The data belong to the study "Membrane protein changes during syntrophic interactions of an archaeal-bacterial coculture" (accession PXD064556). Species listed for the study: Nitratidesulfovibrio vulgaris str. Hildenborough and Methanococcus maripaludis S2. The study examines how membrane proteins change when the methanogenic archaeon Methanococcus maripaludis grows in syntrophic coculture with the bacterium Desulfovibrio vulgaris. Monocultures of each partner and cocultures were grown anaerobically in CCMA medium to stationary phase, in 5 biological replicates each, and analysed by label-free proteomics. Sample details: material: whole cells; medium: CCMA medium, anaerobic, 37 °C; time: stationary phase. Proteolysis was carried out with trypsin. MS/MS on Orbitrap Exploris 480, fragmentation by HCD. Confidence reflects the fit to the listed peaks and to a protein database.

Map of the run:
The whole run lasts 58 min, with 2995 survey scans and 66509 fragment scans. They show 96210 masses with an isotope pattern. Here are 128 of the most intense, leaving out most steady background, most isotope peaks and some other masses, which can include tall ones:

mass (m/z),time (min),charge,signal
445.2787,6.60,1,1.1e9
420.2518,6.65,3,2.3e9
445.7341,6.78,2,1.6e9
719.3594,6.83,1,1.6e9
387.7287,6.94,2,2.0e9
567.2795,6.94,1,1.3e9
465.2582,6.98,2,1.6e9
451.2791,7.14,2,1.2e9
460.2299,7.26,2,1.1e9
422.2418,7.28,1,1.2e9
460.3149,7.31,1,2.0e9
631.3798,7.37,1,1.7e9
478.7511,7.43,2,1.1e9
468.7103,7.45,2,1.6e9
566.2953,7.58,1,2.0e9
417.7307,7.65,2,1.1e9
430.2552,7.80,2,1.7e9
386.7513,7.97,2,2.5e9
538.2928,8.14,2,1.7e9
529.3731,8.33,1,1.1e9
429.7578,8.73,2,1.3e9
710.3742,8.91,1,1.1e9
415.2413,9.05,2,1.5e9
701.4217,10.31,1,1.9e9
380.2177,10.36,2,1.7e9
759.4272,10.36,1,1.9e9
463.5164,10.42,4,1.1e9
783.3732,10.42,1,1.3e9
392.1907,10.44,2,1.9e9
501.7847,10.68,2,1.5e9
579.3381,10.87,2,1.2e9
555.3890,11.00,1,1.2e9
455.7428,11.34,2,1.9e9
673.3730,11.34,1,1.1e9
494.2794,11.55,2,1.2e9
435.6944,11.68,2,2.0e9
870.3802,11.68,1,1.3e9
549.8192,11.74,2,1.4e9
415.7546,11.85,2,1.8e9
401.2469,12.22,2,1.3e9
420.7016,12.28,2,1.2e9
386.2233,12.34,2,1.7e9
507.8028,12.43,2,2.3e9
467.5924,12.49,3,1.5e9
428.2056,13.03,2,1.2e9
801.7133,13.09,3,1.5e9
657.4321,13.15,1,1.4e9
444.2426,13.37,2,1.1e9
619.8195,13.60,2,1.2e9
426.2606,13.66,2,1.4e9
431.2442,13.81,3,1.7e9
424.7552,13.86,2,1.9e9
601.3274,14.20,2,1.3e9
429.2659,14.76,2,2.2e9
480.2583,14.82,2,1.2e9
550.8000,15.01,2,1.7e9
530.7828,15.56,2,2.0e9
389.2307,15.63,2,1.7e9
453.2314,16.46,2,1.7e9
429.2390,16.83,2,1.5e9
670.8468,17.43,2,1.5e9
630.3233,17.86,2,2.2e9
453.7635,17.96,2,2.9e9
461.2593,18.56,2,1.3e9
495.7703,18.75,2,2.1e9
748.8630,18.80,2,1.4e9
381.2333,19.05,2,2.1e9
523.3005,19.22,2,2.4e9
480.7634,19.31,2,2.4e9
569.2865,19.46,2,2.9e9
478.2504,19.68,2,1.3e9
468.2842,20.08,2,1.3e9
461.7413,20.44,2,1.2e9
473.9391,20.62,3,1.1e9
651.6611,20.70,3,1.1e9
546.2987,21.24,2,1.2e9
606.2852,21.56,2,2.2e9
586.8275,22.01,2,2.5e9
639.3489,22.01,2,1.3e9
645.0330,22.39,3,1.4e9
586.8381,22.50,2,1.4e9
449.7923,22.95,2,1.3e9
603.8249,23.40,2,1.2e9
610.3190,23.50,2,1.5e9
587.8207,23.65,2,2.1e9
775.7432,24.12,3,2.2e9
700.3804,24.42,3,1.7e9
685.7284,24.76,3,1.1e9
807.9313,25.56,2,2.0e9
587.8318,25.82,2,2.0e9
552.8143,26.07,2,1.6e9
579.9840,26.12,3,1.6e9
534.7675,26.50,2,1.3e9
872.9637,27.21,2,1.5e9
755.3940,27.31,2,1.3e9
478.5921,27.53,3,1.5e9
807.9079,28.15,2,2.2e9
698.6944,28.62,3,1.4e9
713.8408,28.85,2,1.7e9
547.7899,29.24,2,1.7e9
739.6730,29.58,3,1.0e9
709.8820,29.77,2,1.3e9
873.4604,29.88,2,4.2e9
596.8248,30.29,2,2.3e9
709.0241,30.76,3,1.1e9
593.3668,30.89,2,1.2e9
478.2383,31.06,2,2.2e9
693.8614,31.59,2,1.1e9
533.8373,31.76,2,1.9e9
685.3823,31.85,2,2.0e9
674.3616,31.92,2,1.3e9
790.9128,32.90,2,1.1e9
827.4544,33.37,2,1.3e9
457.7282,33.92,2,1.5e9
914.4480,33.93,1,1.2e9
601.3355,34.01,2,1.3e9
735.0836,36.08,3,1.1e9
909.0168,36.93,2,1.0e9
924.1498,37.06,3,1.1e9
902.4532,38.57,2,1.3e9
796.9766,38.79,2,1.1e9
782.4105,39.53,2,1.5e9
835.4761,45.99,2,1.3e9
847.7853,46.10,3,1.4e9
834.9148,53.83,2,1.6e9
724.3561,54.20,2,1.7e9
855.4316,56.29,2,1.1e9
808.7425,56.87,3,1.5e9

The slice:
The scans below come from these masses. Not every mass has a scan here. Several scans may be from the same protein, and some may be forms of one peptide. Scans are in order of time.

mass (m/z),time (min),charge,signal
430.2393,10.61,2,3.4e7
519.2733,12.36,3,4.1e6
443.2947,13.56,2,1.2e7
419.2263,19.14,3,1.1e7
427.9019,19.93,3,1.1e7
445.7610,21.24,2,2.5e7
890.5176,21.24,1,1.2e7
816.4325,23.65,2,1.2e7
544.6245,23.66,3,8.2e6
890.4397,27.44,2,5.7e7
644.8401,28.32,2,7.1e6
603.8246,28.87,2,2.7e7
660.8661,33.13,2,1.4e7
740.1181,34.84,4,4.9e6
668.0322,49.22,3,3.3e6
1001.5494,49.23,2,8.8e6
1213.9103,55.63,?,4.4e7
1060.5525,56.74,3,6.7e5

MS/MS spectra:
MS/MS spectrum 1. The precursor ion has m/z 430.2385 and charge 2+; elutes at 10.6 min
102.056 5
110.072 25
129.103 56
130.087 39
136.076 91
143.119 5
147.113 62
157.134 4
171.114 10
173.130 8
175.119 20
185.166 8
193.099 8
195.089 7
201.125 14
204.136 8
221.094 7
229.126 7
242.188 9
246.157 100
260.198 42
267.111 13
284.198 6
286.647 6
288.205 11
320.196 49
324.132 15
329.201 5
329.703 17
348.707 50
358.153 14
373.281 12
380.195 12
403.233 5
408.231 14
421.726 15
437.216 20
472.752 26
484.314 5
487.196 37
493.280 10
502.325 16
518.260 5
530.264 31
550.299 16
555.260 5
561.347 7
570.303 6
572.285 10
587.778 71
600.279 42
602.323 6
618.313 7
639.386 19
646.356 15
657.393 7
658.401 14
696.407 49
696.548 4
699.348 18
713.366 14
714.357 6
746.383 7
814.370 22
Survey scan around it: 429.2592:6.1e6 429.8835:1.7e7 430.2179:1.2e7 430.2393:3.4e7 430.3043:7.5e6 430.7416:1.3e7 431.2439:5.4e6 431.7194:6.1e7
Assignments:
147.113,y1
260.198,y2
373.281,y3
502.325,y4
639.386,y5
320.196,y5++
696.407,y6
348.707,y6++
221.094,b2
358.153,b3
487.196,b4
600.279,b5
713.366,b6
129.103,y1-H2O
130.087,y1-NH3
242.188,y2-H2O
484.314,y4-H2O
193.099,a2
572.285,a5
421.726,parent-NH3++
195.089,int. GH
267.111,int. HE
324.132,int. GHE
380.195,int. HEI
437.216,int. GHEI
493.280,int. HEIL
102.056,immonium E
110.072,immonium H
136.076,immonium Y
Candidates, best first: {"YGHEILK": "secure, 99%"}

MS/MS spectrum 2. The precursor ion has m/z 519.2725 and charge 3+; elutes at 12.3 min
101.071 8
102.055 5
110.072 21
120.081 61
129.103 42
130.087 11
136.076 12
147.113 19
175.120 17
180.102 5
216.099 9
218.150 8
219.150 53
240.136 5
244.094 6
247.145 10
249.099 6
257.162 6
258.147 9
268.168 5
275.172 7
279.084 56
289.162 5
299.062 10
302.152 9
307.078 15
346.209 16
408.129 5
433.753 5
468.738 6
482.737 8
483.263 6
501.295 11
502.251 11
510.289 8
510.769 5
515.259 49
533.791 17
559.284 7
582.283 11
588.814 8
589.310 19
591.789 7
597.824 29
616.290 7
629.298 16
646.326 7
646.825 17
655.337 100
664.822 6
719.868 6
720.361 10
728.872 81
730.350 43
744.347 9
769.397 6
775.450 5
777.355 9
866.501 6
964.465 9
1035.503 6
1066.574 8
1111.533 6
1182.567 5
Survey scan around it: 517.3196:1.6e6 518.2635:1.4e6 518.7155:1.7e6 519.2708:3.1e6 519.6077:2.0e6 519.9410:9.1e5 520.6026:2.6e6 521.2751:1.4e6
Assignments:
147.113,y1
275.172,y2
346.209,y3
483.263,y4
866.501,y7
433.753,y7++
1066.574,y9
533.791,y9++
597.824,y10++
655.337,y11++
728.872,y12++
247.145,b2
129.103,y1-H2O
130.087,y1-NH3
257.162,y2-H2O
258.147,y2-NH3
588.814,y10-H2O++
589.310,y10-NH3++
646.326,y11-H2O++
646.825,y11-NH3++
719.868,y12-H2O++
720.361,y12-NH3++
219.150,a2
216.099,int. DQ-CO
244.094,int. DQ
101.071,immonium Q
102.055,immonium E
110.072,immonium H
120.081,immonium F
Candidates, best first: {"VFDQAENRLHAQK": "secure, 99%"}

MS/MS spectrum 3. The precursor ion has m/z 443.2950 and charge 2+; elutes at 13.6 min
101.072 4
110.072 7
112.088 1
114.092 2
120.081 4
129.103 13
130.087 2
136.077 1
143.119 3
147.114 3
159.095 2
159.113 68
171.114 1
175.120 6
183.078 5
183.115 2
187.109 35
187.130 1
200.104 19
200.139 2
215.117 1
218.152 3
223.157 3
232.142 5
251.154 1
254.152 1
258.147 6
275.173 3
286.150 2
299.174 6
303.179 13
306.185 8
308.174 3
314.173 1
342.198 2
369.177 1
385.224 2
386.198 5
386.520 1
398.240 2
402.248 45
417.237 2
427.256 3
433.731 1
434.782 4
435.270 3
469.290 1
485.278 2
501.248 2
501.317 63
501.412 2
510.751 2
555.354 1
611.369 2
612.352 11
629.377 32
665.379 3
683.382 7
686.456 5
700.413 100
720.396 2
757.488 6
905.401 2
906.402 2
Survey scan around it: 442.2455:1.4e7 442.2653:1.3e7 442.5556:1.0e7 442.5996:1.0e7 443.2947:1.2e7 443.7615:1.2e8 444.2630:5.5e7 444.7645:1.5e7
Assignments:
147.114,y1
218.152,y2
686.456,y6
757.488,y7
200.139,b2
555.354,b5
129.103,y1-H2O
130.087,y1-NH3
183.115,b2-NH3
434.782,parent-NH3++
Candidates, best first: {"KALEIIAK": "probable, 90%"}

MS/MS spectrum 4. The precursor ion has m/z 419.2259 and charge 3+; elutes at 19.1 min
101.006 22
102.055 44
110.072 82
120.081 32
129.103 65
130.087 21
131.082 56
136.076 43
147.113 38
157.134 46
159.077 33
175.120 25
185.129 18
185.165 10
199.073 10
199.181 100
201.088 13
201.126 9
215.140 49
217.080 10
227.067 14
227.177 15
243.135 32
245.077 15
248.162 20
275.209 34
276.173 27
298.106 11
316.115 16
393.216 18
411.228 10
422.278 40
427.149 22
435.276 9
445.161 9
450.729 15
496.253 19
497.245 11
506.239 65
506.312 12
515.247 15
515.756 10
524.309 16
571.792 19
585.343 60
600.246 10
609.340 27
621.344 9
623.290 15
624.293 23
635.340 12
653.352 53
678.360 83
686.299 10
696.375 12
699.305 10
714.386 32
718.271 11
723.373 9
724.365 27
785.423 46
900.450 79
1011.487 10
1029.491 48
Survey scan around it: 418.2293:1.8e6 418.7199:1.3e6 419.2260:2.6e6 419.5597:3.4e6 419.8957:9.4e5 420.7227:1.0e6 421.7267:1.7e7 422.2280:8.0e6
Assignments:
147.113,y1
275.209,y2
422.278,y3
585.343,y4
714.386,y5
785.423,y6
393.216,y6++
900.450,y7
450.729,y7++
1029.491,y8
515.247,y8++
571.792,y9++
227.177,b2
129.103,y1-H2O
130.087,y1-NH3
696.375,y5-H2O
1011.487,y8-H2O
199.181,a2
201.088,int. AE
215.140,int. IE-CO
227.067,int. ED-H2O
243.135,int. IE
245.077,int. ED
276.173,int. FK
298.106,int. EDA-H2O
316.115,int. EDA
445.161,int. EDAE
102.055,immonium E
120.081,immonium F
136.076,immonium Y
Candidates, best first: {"IIEDAEYFKK": "secure, 99%"}

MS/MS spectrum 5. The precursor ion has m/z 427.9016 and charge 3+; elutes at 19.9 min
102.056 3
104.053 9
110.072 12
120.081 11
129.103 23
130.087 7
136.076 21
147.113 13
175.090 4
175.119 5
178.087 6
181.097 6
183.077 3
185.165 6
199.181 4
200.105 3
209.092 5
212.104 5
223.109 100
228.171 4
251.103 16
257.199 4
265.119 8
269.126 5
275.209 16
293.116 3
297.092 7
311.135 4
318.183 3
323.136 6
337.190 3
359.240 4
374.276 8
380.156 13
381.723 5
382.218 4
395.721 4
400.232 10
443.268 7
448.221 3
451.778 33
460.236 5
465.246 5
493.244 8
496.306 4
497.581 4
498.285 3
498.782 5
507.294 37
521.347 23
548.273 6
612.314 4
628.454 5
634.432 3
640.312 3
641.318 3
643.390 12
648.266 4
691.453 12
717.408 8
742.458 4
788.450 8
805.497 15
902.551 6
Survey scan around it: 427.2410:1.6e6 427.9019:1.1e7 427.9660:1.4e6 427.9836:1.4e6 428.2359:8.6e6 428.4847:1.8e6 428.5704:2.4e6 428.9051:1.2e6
Assignments:
147.113,y1
275.209,y2
374.276,y3
521.347,y4
634.432,y5
691.453,y6
805.497,y7
902.551,y8
451.778,y8++
251.103,b2
648.266,b6
129.103,y1-H2O
130.087,y1-NH3
257.199,y2-H2O
443.268,y8-NH3++
507.294,y9-H2O++
223.109,a2
212.104,int. PN
228.171,int. VK
265.119,int. YE-CO
269.126,int. PNG
293.116,int. YE
318.183,int. GLF
102.056,immonium E
120.081,immonium F
136.076,immonium Y
Candidates, best first: {"SYEPNGLFVKK": "secure, 99%"}

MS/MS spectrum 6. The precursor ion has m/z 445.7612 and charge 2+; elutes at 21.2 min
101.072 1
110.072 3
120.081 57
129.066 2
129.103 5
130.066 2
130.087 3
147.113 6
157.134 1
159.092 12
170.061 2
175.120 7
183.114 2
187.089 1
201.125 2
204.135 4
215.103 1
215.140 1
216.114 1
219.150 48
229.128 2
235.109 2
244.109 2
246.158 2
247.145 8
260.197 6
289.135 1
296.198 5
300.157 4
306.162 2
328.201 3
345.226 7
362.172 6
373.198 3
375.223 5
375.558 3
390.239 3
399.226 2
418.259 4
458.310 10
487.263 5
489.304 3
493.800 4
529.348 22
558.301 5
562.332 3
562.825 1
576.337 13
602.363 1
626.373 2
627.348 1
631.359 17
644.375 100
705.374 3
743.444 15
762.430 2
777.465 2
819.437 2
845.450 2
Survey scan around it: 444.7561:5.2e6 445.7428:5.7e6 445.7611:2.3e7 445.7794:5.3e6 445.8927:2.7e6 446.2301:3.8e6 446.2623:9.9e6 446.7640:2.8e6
Assignments:
175.120,y1
246.158,y2
345.226,y3
458.310,y4
529.348,y5
644.375,y6
743.444,y7
247.145,b2
362.172,b3
229.128,y2-NH3
328.201,y3-NH3
627.348,b6-H2O
219.150,a2
215.103,int. VD
300.157,int. DAI
399.226,int. VDAI
120.081,immonium F
Candidates, best first: {"FVDAIVAR": "secure, 99%"}

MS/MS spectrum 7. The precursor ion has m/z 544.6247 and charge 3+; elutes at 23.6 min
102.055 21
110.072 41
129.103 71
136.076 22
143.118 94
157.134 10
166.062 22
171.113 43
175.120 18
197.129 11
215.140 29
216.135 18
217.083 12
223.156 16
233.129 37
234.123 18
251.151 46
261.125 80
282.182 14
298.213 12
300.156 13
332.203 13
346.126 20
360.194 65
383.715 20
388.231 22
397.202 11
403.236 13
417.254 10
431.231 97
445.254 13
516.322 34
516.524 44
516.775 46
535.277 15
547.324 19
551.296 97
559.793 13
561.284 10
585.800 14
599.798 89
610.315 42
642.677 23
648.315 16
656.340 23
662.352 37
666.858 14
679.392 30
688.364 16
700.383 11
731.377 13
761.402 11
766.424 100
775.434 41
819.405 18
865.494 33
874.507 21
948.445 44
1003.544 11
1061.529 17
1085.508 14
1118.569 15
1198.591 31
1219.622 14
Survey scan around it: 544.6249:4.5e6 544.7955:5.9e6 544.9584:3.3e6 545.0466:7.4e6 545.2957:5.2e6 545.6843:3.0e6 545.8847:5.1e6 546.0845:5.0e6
Assignments:
547.324,y5
662.352,y6
775.434,y7
874.507,y8
1003.544,y9
1118.569,y10
559.793,y10++
1219.622,y11
610.315,y11++
666.858,y12++
731.377,y13++
171.113,b2
300.156,b3
129.103,y1-H2O
216.135,y2-H2O
143.118,a2
346.126,int. TDE
102.055,immonium E
Candidates, best first: {"GLEITDEVIDGKQSK": "secure, 99%"}
Apparently also in the isolation window: LHEALRADYEIVSKYNVR (4+, m/z 544.80): y1 175.120, b2 251.151, y3 388.231, y4 551.296, y5 679.392, y6 766.424, y7 865.494, b10 1198.591

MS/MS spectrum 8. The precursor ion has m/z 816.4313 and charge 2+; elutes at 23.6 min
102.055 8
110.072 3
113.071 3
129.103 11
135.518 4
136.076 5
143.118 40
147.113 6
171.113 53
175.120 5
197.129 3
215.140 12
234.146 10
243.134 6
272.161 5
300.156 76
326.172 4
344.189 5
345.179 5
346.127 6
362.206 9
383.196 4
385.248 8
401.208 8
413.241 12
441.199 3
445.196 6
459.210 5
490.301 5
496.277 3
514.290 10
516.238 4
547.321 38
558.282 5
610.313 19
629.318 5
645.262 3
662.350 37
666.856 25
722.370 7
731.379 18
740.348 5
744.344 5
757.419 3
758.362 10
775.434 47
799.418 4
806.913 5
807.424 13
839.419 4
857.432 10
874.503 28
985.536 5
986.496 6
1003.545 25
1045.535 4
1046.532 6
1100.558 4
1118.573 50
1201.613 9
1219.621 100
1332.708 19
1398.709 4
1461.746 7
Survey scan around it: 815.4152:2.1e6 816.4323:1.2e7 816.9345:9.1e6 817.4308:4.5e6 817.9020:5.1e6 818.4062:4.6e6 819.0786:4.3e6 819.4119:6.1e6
The same neutral mass as scan 7, in a different charge state and at about the same time. Recurring here: that scan's y7, y8, y9, y10, y11, y11++, y12++ and y13++.
Assignments:
147.113,y1
234.146,y2
362.206,y3
490.301,y4
547.321,y5
662.350,y6
775.434,y7
874.503,y8
1003.545,y9
1118.573,y10
1219.621,y11
610.313,y11++
1332.708,y12
666.856,y12++
1461.746,y13
731.379,y13++
171.113,b2
300.156,b3
413.241,b4
514.290,b5
629.318,b6
758.362,b7
857.432,b8
1398.709,b13
129.103,y1-H2O
345.179,y3-NH3
757.419,y7-H2O
985.536,y9-H2O
1100.558,y10-H2O
1201.613,y11-H2O
722.370,y13-H2O++
496.277,b5-H2O
740.348,b7-H2O
839.419,b8-H2O
143.118,a2
272.161,a3
385.248,a4
807.424,parent-H2O++
197.129,int. IT-H2O
215.140,int. IT
243.134,int. LE
346.127,int. TDE
445.196,int. TDEV
459.210,int. EITD
102.055,immonium E
Candidates, best first: {"GLEITDEVIDGKQSK": "secure, 99%"}

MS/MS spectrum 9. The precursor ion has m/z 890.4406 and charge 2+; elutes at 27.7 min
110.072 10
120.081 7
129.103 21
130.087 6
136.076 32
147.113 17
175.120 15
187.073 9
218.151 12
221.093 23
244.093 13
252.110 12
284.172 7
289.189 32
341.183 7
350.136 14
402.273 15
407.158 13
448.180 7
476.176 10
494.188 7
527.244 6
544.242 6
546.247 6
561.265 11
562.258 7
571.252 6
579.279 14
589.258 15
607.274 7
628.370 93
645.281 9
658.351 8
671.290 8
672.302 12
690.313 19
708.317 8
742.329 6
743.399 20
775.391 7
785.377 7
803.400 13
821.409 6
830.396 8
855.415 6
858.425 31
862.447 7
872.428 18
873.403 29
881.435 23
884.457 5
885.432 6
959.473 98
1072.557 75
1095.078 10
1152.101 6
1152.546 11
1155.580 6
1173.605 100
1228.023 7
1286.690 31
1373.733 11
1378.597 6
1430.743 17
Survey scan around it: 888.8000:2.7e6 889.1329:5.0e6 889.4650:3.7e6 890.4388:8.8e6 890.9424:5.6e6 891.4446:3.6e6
Assignments:
147.113,y1
218.151,y2
289.189,y3
402.273,y4
628.370,y6
743.399,y7
858.425,y8
959.473,y9
1072.557,y10
1173.605,y11
1286.690,y12
1373.733,y13
1430.743,y14
221.093,b2
350.136,b3
407.158,b4
494.188,b5
607.274,b6
708.317,b7
821.409,b8
1378.597,b13
129.103,y1-H2O
130.087,y1-NH3
476.176,b5-H2O
690.313,b7-H2O
803.400,b8-H2O
579.279,a6
881.435,parent-H2O++
187.073,int. GE
244.093,int. GEG
136.076,immonium Y
Candidates, best first: {"YGEGSLTLTDDPEIAAK": "secure, 99%"}

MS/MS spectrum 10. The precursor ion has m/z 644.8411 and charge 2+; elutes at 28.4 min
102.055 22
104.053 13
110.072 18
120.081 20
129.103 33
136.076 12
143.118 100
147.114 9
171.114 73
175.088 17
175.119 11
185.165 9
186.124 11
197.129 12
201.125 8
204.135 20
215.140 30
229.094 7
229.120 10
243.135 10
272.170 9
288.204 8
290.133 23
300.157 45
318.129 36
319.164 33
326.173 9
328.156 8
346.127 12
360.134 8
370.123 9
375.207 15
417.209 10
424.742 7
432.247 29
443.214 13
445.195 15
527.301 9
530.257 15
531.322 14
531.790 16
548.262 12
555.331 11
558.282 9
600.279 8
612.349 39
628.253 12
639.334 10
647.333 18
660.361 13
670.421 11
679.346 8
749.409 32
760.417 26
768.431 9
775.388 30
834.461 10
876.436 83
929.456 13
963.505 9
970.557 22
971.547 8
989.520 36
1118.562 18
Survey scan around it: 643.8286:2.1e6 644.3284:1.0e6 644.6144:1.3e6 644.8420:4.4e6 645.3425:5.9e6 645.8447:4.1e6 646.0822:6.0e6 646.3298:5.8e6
Against scan 8, the neutral mass is about 343.18 Da lighter. Shared peaks include scan 8's b2, b3 and y1. Shifted by that mass: scan 8's y5 to 204.135 (y2 here), y6 to 319.164 (y3 here), y7 to 432.247 (y4 here), y8 to 531.322 (y5 here), y9 to 660.361 (y6 here).
Assignments:
147.114,y1
204.135,y2
319.164,y3
432.247,y4
531.322,y5
660.361,y6
775.388,y7
876.436,y8
989.520,y9
1118.562,y10
171.114,b2
300.157,b3
129.103,y1-H2O
186.124,y2-H2O
143.118,a2
197.129,int. IT-H2O
201.125,int. EV-CO
215.140,int. IT
229.120,int. EV
243.135,int. LE
346.127,int. TDE
445.195,int. TDEV
102.055,immonium E
Candidates, best first: {"GLEITDEVIDGK": "secure, 99%"}

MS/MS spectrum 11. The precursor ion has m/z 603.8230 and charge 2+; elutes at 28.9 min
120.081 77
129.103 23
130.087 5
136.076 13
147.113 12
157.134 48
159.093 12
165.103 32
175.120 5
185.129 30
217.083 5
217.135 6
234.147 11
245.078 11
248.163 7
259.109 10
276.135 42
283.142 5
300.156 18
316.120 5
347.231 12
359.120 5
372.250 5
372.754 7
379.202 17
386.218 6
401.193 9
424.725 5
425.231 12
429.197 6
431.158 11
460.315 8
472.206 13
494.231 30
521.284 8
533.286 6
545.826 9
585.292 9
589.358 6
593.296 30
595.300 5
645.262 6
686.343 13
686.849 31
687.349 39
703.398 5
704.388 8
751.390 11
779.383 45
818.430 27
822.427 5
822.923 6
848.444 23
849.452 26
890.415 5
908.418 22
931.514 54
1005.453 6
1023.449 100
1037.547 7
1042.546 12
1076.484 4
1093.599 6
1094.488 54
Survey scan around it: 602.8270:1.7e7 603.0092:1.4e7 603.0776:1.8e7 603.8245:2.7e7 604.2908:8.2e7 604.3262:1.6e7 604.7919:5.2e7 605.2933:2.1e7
Assignments:
147.113,y1
234.147,y2
347.231,y3
460.315,y4
589.358,y5
704.388,y6
818.430,y7
931.514,y8
276.135,b2
129.103,y1-H2O
130.087,y1-NH3
1042.546,y9-NH3
521.284,y9-H2O++
259.109,b2-NH3
359.120,int. NDE
472.206,int. INDE
120.081,immonium F
Candidates, best first: {"FQINDEILSK": "secure, 99%"}
Apparently also in the isolation window: LADEWVDMTK (2+, m/z 604.29): b2 185.129, y2 248.163, b3 300.156, y3 379.202, b4 429.197, y4 494.231, y5 593.296, y6 779.383, y7 908.418, y8 1023.449, y9 1094.488

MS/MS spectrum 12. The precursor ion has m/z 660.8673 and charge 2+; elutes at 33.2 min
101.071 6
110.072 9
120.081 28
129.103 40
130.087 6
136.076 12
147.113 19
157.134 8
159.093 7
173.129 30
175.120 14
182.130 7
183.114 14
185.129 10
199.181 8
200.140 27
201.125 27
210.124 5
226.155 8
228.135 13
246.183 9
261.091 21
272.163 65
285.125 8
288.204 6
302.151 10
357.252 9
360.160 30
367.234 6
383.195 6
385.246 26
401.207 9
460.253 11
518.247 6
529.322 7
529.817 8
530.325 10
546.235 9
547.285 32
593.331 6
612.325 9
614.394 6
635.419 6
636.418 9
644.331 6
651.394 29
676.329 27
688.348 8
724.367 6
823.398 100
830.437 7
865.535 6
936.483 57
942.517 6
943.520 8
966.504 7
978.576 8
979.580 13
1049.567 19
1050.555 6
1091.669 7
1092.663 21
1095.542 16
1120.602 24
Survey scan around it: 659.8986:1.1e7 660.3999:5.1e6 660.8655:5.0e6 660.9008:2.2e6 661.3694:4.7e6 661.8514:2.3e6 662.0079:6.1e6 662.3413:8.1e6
Assignments:
175.120,y1
460.253,y4
547.285,y5
676.329,y6
823.398,y7
936.483,y8
1049.567,y9
1120.602,y10
201.125,b2
272.163,b3
385.246,b4
183.114,b2-H2O
367.234,b4-H2O
173.129,a2
357.252,a4
157.134,int. IA-CO
185.129,int. IA
120.081,immonium F
Candidates, best first: {"SIALIFESPSTR": "secure, 99%"}

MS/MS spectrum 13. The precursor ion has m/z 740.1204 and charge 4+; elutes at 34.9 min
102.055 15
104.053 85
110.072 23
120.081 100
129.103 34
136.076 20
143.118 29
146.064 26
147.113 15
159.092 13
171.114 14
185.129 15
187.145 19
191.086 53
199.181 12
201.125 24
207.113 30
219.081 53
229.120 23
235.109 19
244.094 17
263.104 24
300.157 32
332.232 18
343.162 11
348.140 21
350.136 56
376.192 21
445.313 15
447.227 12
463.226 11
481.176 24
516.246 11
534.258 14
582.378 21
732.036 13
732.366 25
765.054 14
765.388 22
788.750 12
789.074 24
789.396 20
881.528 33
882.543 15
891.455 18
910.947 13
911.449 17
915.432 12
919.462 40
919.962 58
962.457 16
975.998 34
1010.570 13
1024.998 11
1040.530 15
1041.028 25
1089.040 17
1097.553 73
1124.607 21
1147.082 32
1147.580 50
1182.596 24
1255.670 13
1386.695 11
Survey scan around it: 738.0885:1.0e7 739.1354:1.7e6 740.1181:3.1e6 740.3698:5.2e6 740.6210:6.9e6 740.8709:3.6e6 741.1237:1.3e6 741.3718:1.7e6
Assignments:
147.113,y1
332.232,y3
445.313,y4
582.378,y5
881.528,y8
1010.570,y9
1124.607,y10
1255.670,y11
1386.695,y12
919.462,y17++
975.998,y18++
1040.530,y19++
1097.553,y20++
732.036,y20+++
1147.082,y21++
765.054,y21+++
1182.596,y22++
788.750,y22+++
219.081,b2
481.176,b4
129.103,y1-H2O
910.947,y17-NH3++
1089.040,y20-NH3++
348.140,b3-H2O
191.086,a2
143.118,int. AV-CO
171.114,int. AV
185.129,int. LA
201.125,int. SL
207.113,int. SF-CO
229.120,int. DL
235.109,int. SF
244.094,int. NE
263.104,int. FD
300.157,int. DLA
343.162,int. VNE
350.136,int. SFD
376.192,int. FDL
447.227,int. FDLA
102.055,immonium E
104.053,immonium M
110.072,immonium H
120.081,immonium F
732.366,y20+++ M+1
765.388,y21+++ M+1
911.449,y17-NH3++ M+1
919.962,y17++ M+1
1041.028,y19++ M+1
1147.580,y21++ M+1
Candidates, best first: {"MSFDLAVNELGGHSLMMNEGEIHLGKK": "secure, 99%"}

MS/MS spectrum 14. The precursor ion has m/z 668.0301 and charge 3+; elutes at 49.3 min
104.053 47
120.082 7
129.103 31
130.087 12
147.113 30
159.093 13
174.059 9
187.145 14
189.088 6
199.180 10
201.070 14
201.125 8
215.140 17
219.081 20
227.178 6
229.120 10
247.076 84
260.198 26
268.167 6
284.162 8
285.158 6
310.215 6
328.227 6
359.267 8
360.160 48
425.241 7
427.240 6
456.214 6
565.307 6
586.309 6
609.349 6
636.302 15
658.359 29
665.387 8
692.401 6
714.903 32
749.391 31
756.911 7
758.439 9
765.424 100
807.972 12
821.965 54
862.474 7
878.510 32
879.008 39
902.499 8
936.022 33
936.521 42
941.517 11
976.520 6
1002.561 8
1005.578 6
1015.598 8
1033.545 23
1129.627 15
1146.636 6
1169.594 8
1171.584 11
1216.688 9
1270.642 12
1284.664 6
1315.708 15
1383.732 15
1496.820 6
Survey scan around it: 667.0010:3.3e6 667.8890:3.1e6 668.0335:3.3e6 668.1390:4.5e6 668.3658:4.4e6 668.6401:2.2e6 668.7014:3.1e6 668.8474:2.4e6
Assignments:
147.113,y1
260.198,y2
359.267,y3
902.499,y7
1129.627,y9
1315.708,y10
658.359,y10++
714.903,y11++
765.424,y12++
821.965,y13++
878.510,y14++
936.022,y15++
247.076,b2
360.160,b3
129.103,y1-H2O
130.087,y1-NH3
756.911,y12-NH3++
219.081,a2
187.145,int. LT-CO
199.180,int. LL-CO
201.125,int. DL-CO
215.140,int. LT
227.178,int. LL
229.120,int. DL
310.215,int. LLT-H2O
328.227,int. LLT
104.053,immonium M
159.093,immonium W
879.008,y14++ M+1
936.521,y15++ M+1
Candidates, best first: {"MDLLTLWNLEREEVLK": "secure, 99%"}

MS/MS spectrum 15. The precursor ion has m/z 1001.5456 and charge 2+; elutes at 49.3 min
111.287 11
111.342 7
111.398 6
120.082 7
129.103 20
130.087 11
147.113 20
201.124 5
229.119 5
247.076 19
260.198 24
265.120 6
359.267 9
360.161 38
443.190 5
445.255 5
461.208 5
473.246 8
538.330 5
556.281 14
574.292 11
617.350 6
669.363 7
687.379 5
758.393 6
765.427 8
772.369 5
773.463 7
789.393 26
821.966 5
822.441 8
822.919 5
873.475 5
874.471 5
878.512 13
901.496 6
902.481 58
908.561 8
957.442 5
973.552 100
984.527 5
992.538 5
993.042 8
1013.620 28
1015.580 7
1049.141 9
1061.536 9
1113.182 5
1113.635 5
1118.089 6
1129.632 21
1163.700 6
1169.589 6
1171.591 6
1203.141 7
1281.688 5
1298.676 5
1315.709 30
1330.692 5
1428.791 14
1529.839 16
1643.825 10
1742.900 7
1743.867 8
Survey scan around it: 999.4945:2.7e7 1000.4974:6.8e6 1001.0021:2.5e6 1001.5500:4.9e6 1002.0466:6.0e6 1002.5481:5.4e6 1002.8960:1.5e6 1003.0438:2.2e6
Same neutral mass as scan 14, in a different charge state and at about the same time. Recurring here: scan 14's y1, y2, y3, y9, y10, y12++, y13++ and y14++.
Assignments:
147.113,y1
260.198,y2
359.267,y3
617.350,y5
773.463,y6
1015.580,y8
1129.632,y9
1315.709,y10
1428.791,y11
1529.839,y12
765.427,y12++
821.966,y13++
878.512,y14++
247.076,b2
360.161,b3
473.246,b4
574.292,b5
687.379,b6
1643.825,b13
1742.900,b14
129.103,y1-H2O
130.087,y1-NH3
1298.676,y10-NH3
556.281,b5-H2O
669.363,b6-H2O
992.538,parent-H2O++
993.042,parent-NH3++
201.124,int. DL-CO
229.119,int. DL
Candidates, best first: {"MDLLTLWNLEREEVLK": "secure, 99%"}

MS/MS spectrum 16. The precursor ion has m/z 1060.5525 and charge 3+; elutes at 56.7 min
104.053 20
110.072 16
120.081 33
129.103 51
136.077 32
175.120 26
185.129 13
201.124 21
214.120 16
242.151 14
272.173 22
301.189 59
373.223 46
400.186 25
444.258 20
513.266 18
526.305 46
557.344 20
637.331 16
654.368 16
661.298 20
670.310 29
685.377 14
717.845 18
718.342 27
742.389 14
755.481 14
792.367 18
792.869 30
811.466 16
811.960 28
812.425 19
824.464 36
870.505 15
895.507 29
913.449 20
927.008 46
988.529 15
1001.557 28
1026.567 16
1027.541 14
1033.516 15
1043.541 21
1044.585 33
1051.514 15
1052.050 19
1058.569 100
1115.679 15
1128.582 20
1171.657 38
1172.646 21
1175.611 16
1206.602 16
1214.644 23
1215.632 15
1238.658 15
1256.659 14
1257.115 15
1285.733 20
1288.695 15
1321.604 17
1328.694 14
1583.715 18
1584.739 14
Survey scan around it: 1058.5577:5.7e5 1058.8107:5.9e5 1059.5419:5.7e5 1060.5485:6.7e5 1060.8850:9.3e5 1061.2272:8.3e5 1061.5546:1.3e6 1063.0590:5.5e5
Assignments:
175.120,y1
272.173,y2
373.223,y3
444.258,y4
557.344,y5
755.481,y7
870.505,y8
1001.557,y9
1058.569,y10
1171.657,y11
185.129,b2
1583.715,b15
214.120,y4-NH3++
1321.604,b13-H2O
242.151,int. IAG
104.053,immonium M
120.081,immonium F
136.077,immonium Y
Candidates, best first: {"LAYFGDGNNVSNSLMIAGAILGMDVVIATPR": "probable, 90%"}

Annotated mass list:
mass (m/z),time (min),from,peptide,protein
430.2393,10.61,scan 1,YGHEILK,argF
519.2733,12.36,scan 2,VFDQAENRLHAQK,argF
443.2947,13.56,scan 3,KALEIIAK,argF
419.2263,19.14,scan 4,IIEDAEYFKK,argF
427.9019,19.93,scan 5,SYEPNGLFVKK,argF
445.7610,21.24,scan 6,FVDAIVAR,argF
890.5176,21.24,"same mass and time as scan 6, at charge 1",FVDAIVAR,argF
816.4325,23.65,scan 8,GLEITDEVIDGKQSK,argF
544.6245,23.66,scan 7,GLEITDEVIDGKQSK,argF
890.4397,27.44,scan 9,YGEGSLTLTDDPEIAAK,argF
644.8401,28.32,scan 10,GLEITDEVIDGK,argF
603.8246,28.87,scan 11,FQINDEILSK,argF
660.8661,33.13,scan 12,SIALIFESPSTR,argF
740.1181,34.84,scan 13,MSFDLAVNELGGHSLMMNEGEIHLGKK,argF
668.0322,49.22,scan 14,MDLLTLWNLEREEVLK,argF
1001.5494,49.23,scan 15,MDLLTLWNLEREEVLK,argF
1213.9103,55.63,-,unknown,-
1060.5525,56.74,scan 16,LAYFGDGNNVSNSLMIAGAILGMDVVIATPR,argF

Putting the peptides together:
- Scans 1, 2, 3, 4, 5, 6, 7, 8, 9, 10, 11, 12, 13, 14, 15 and 16: 14 peptides of Ornithine carbamoyltransferase (argF, Q6LZS1, Methanococcus maripaludis). These scans cover residues 1-26, 29-35, 38-49, 52-78, 91-98, 148-213, 243-252 and 268-295 of its 304 residues.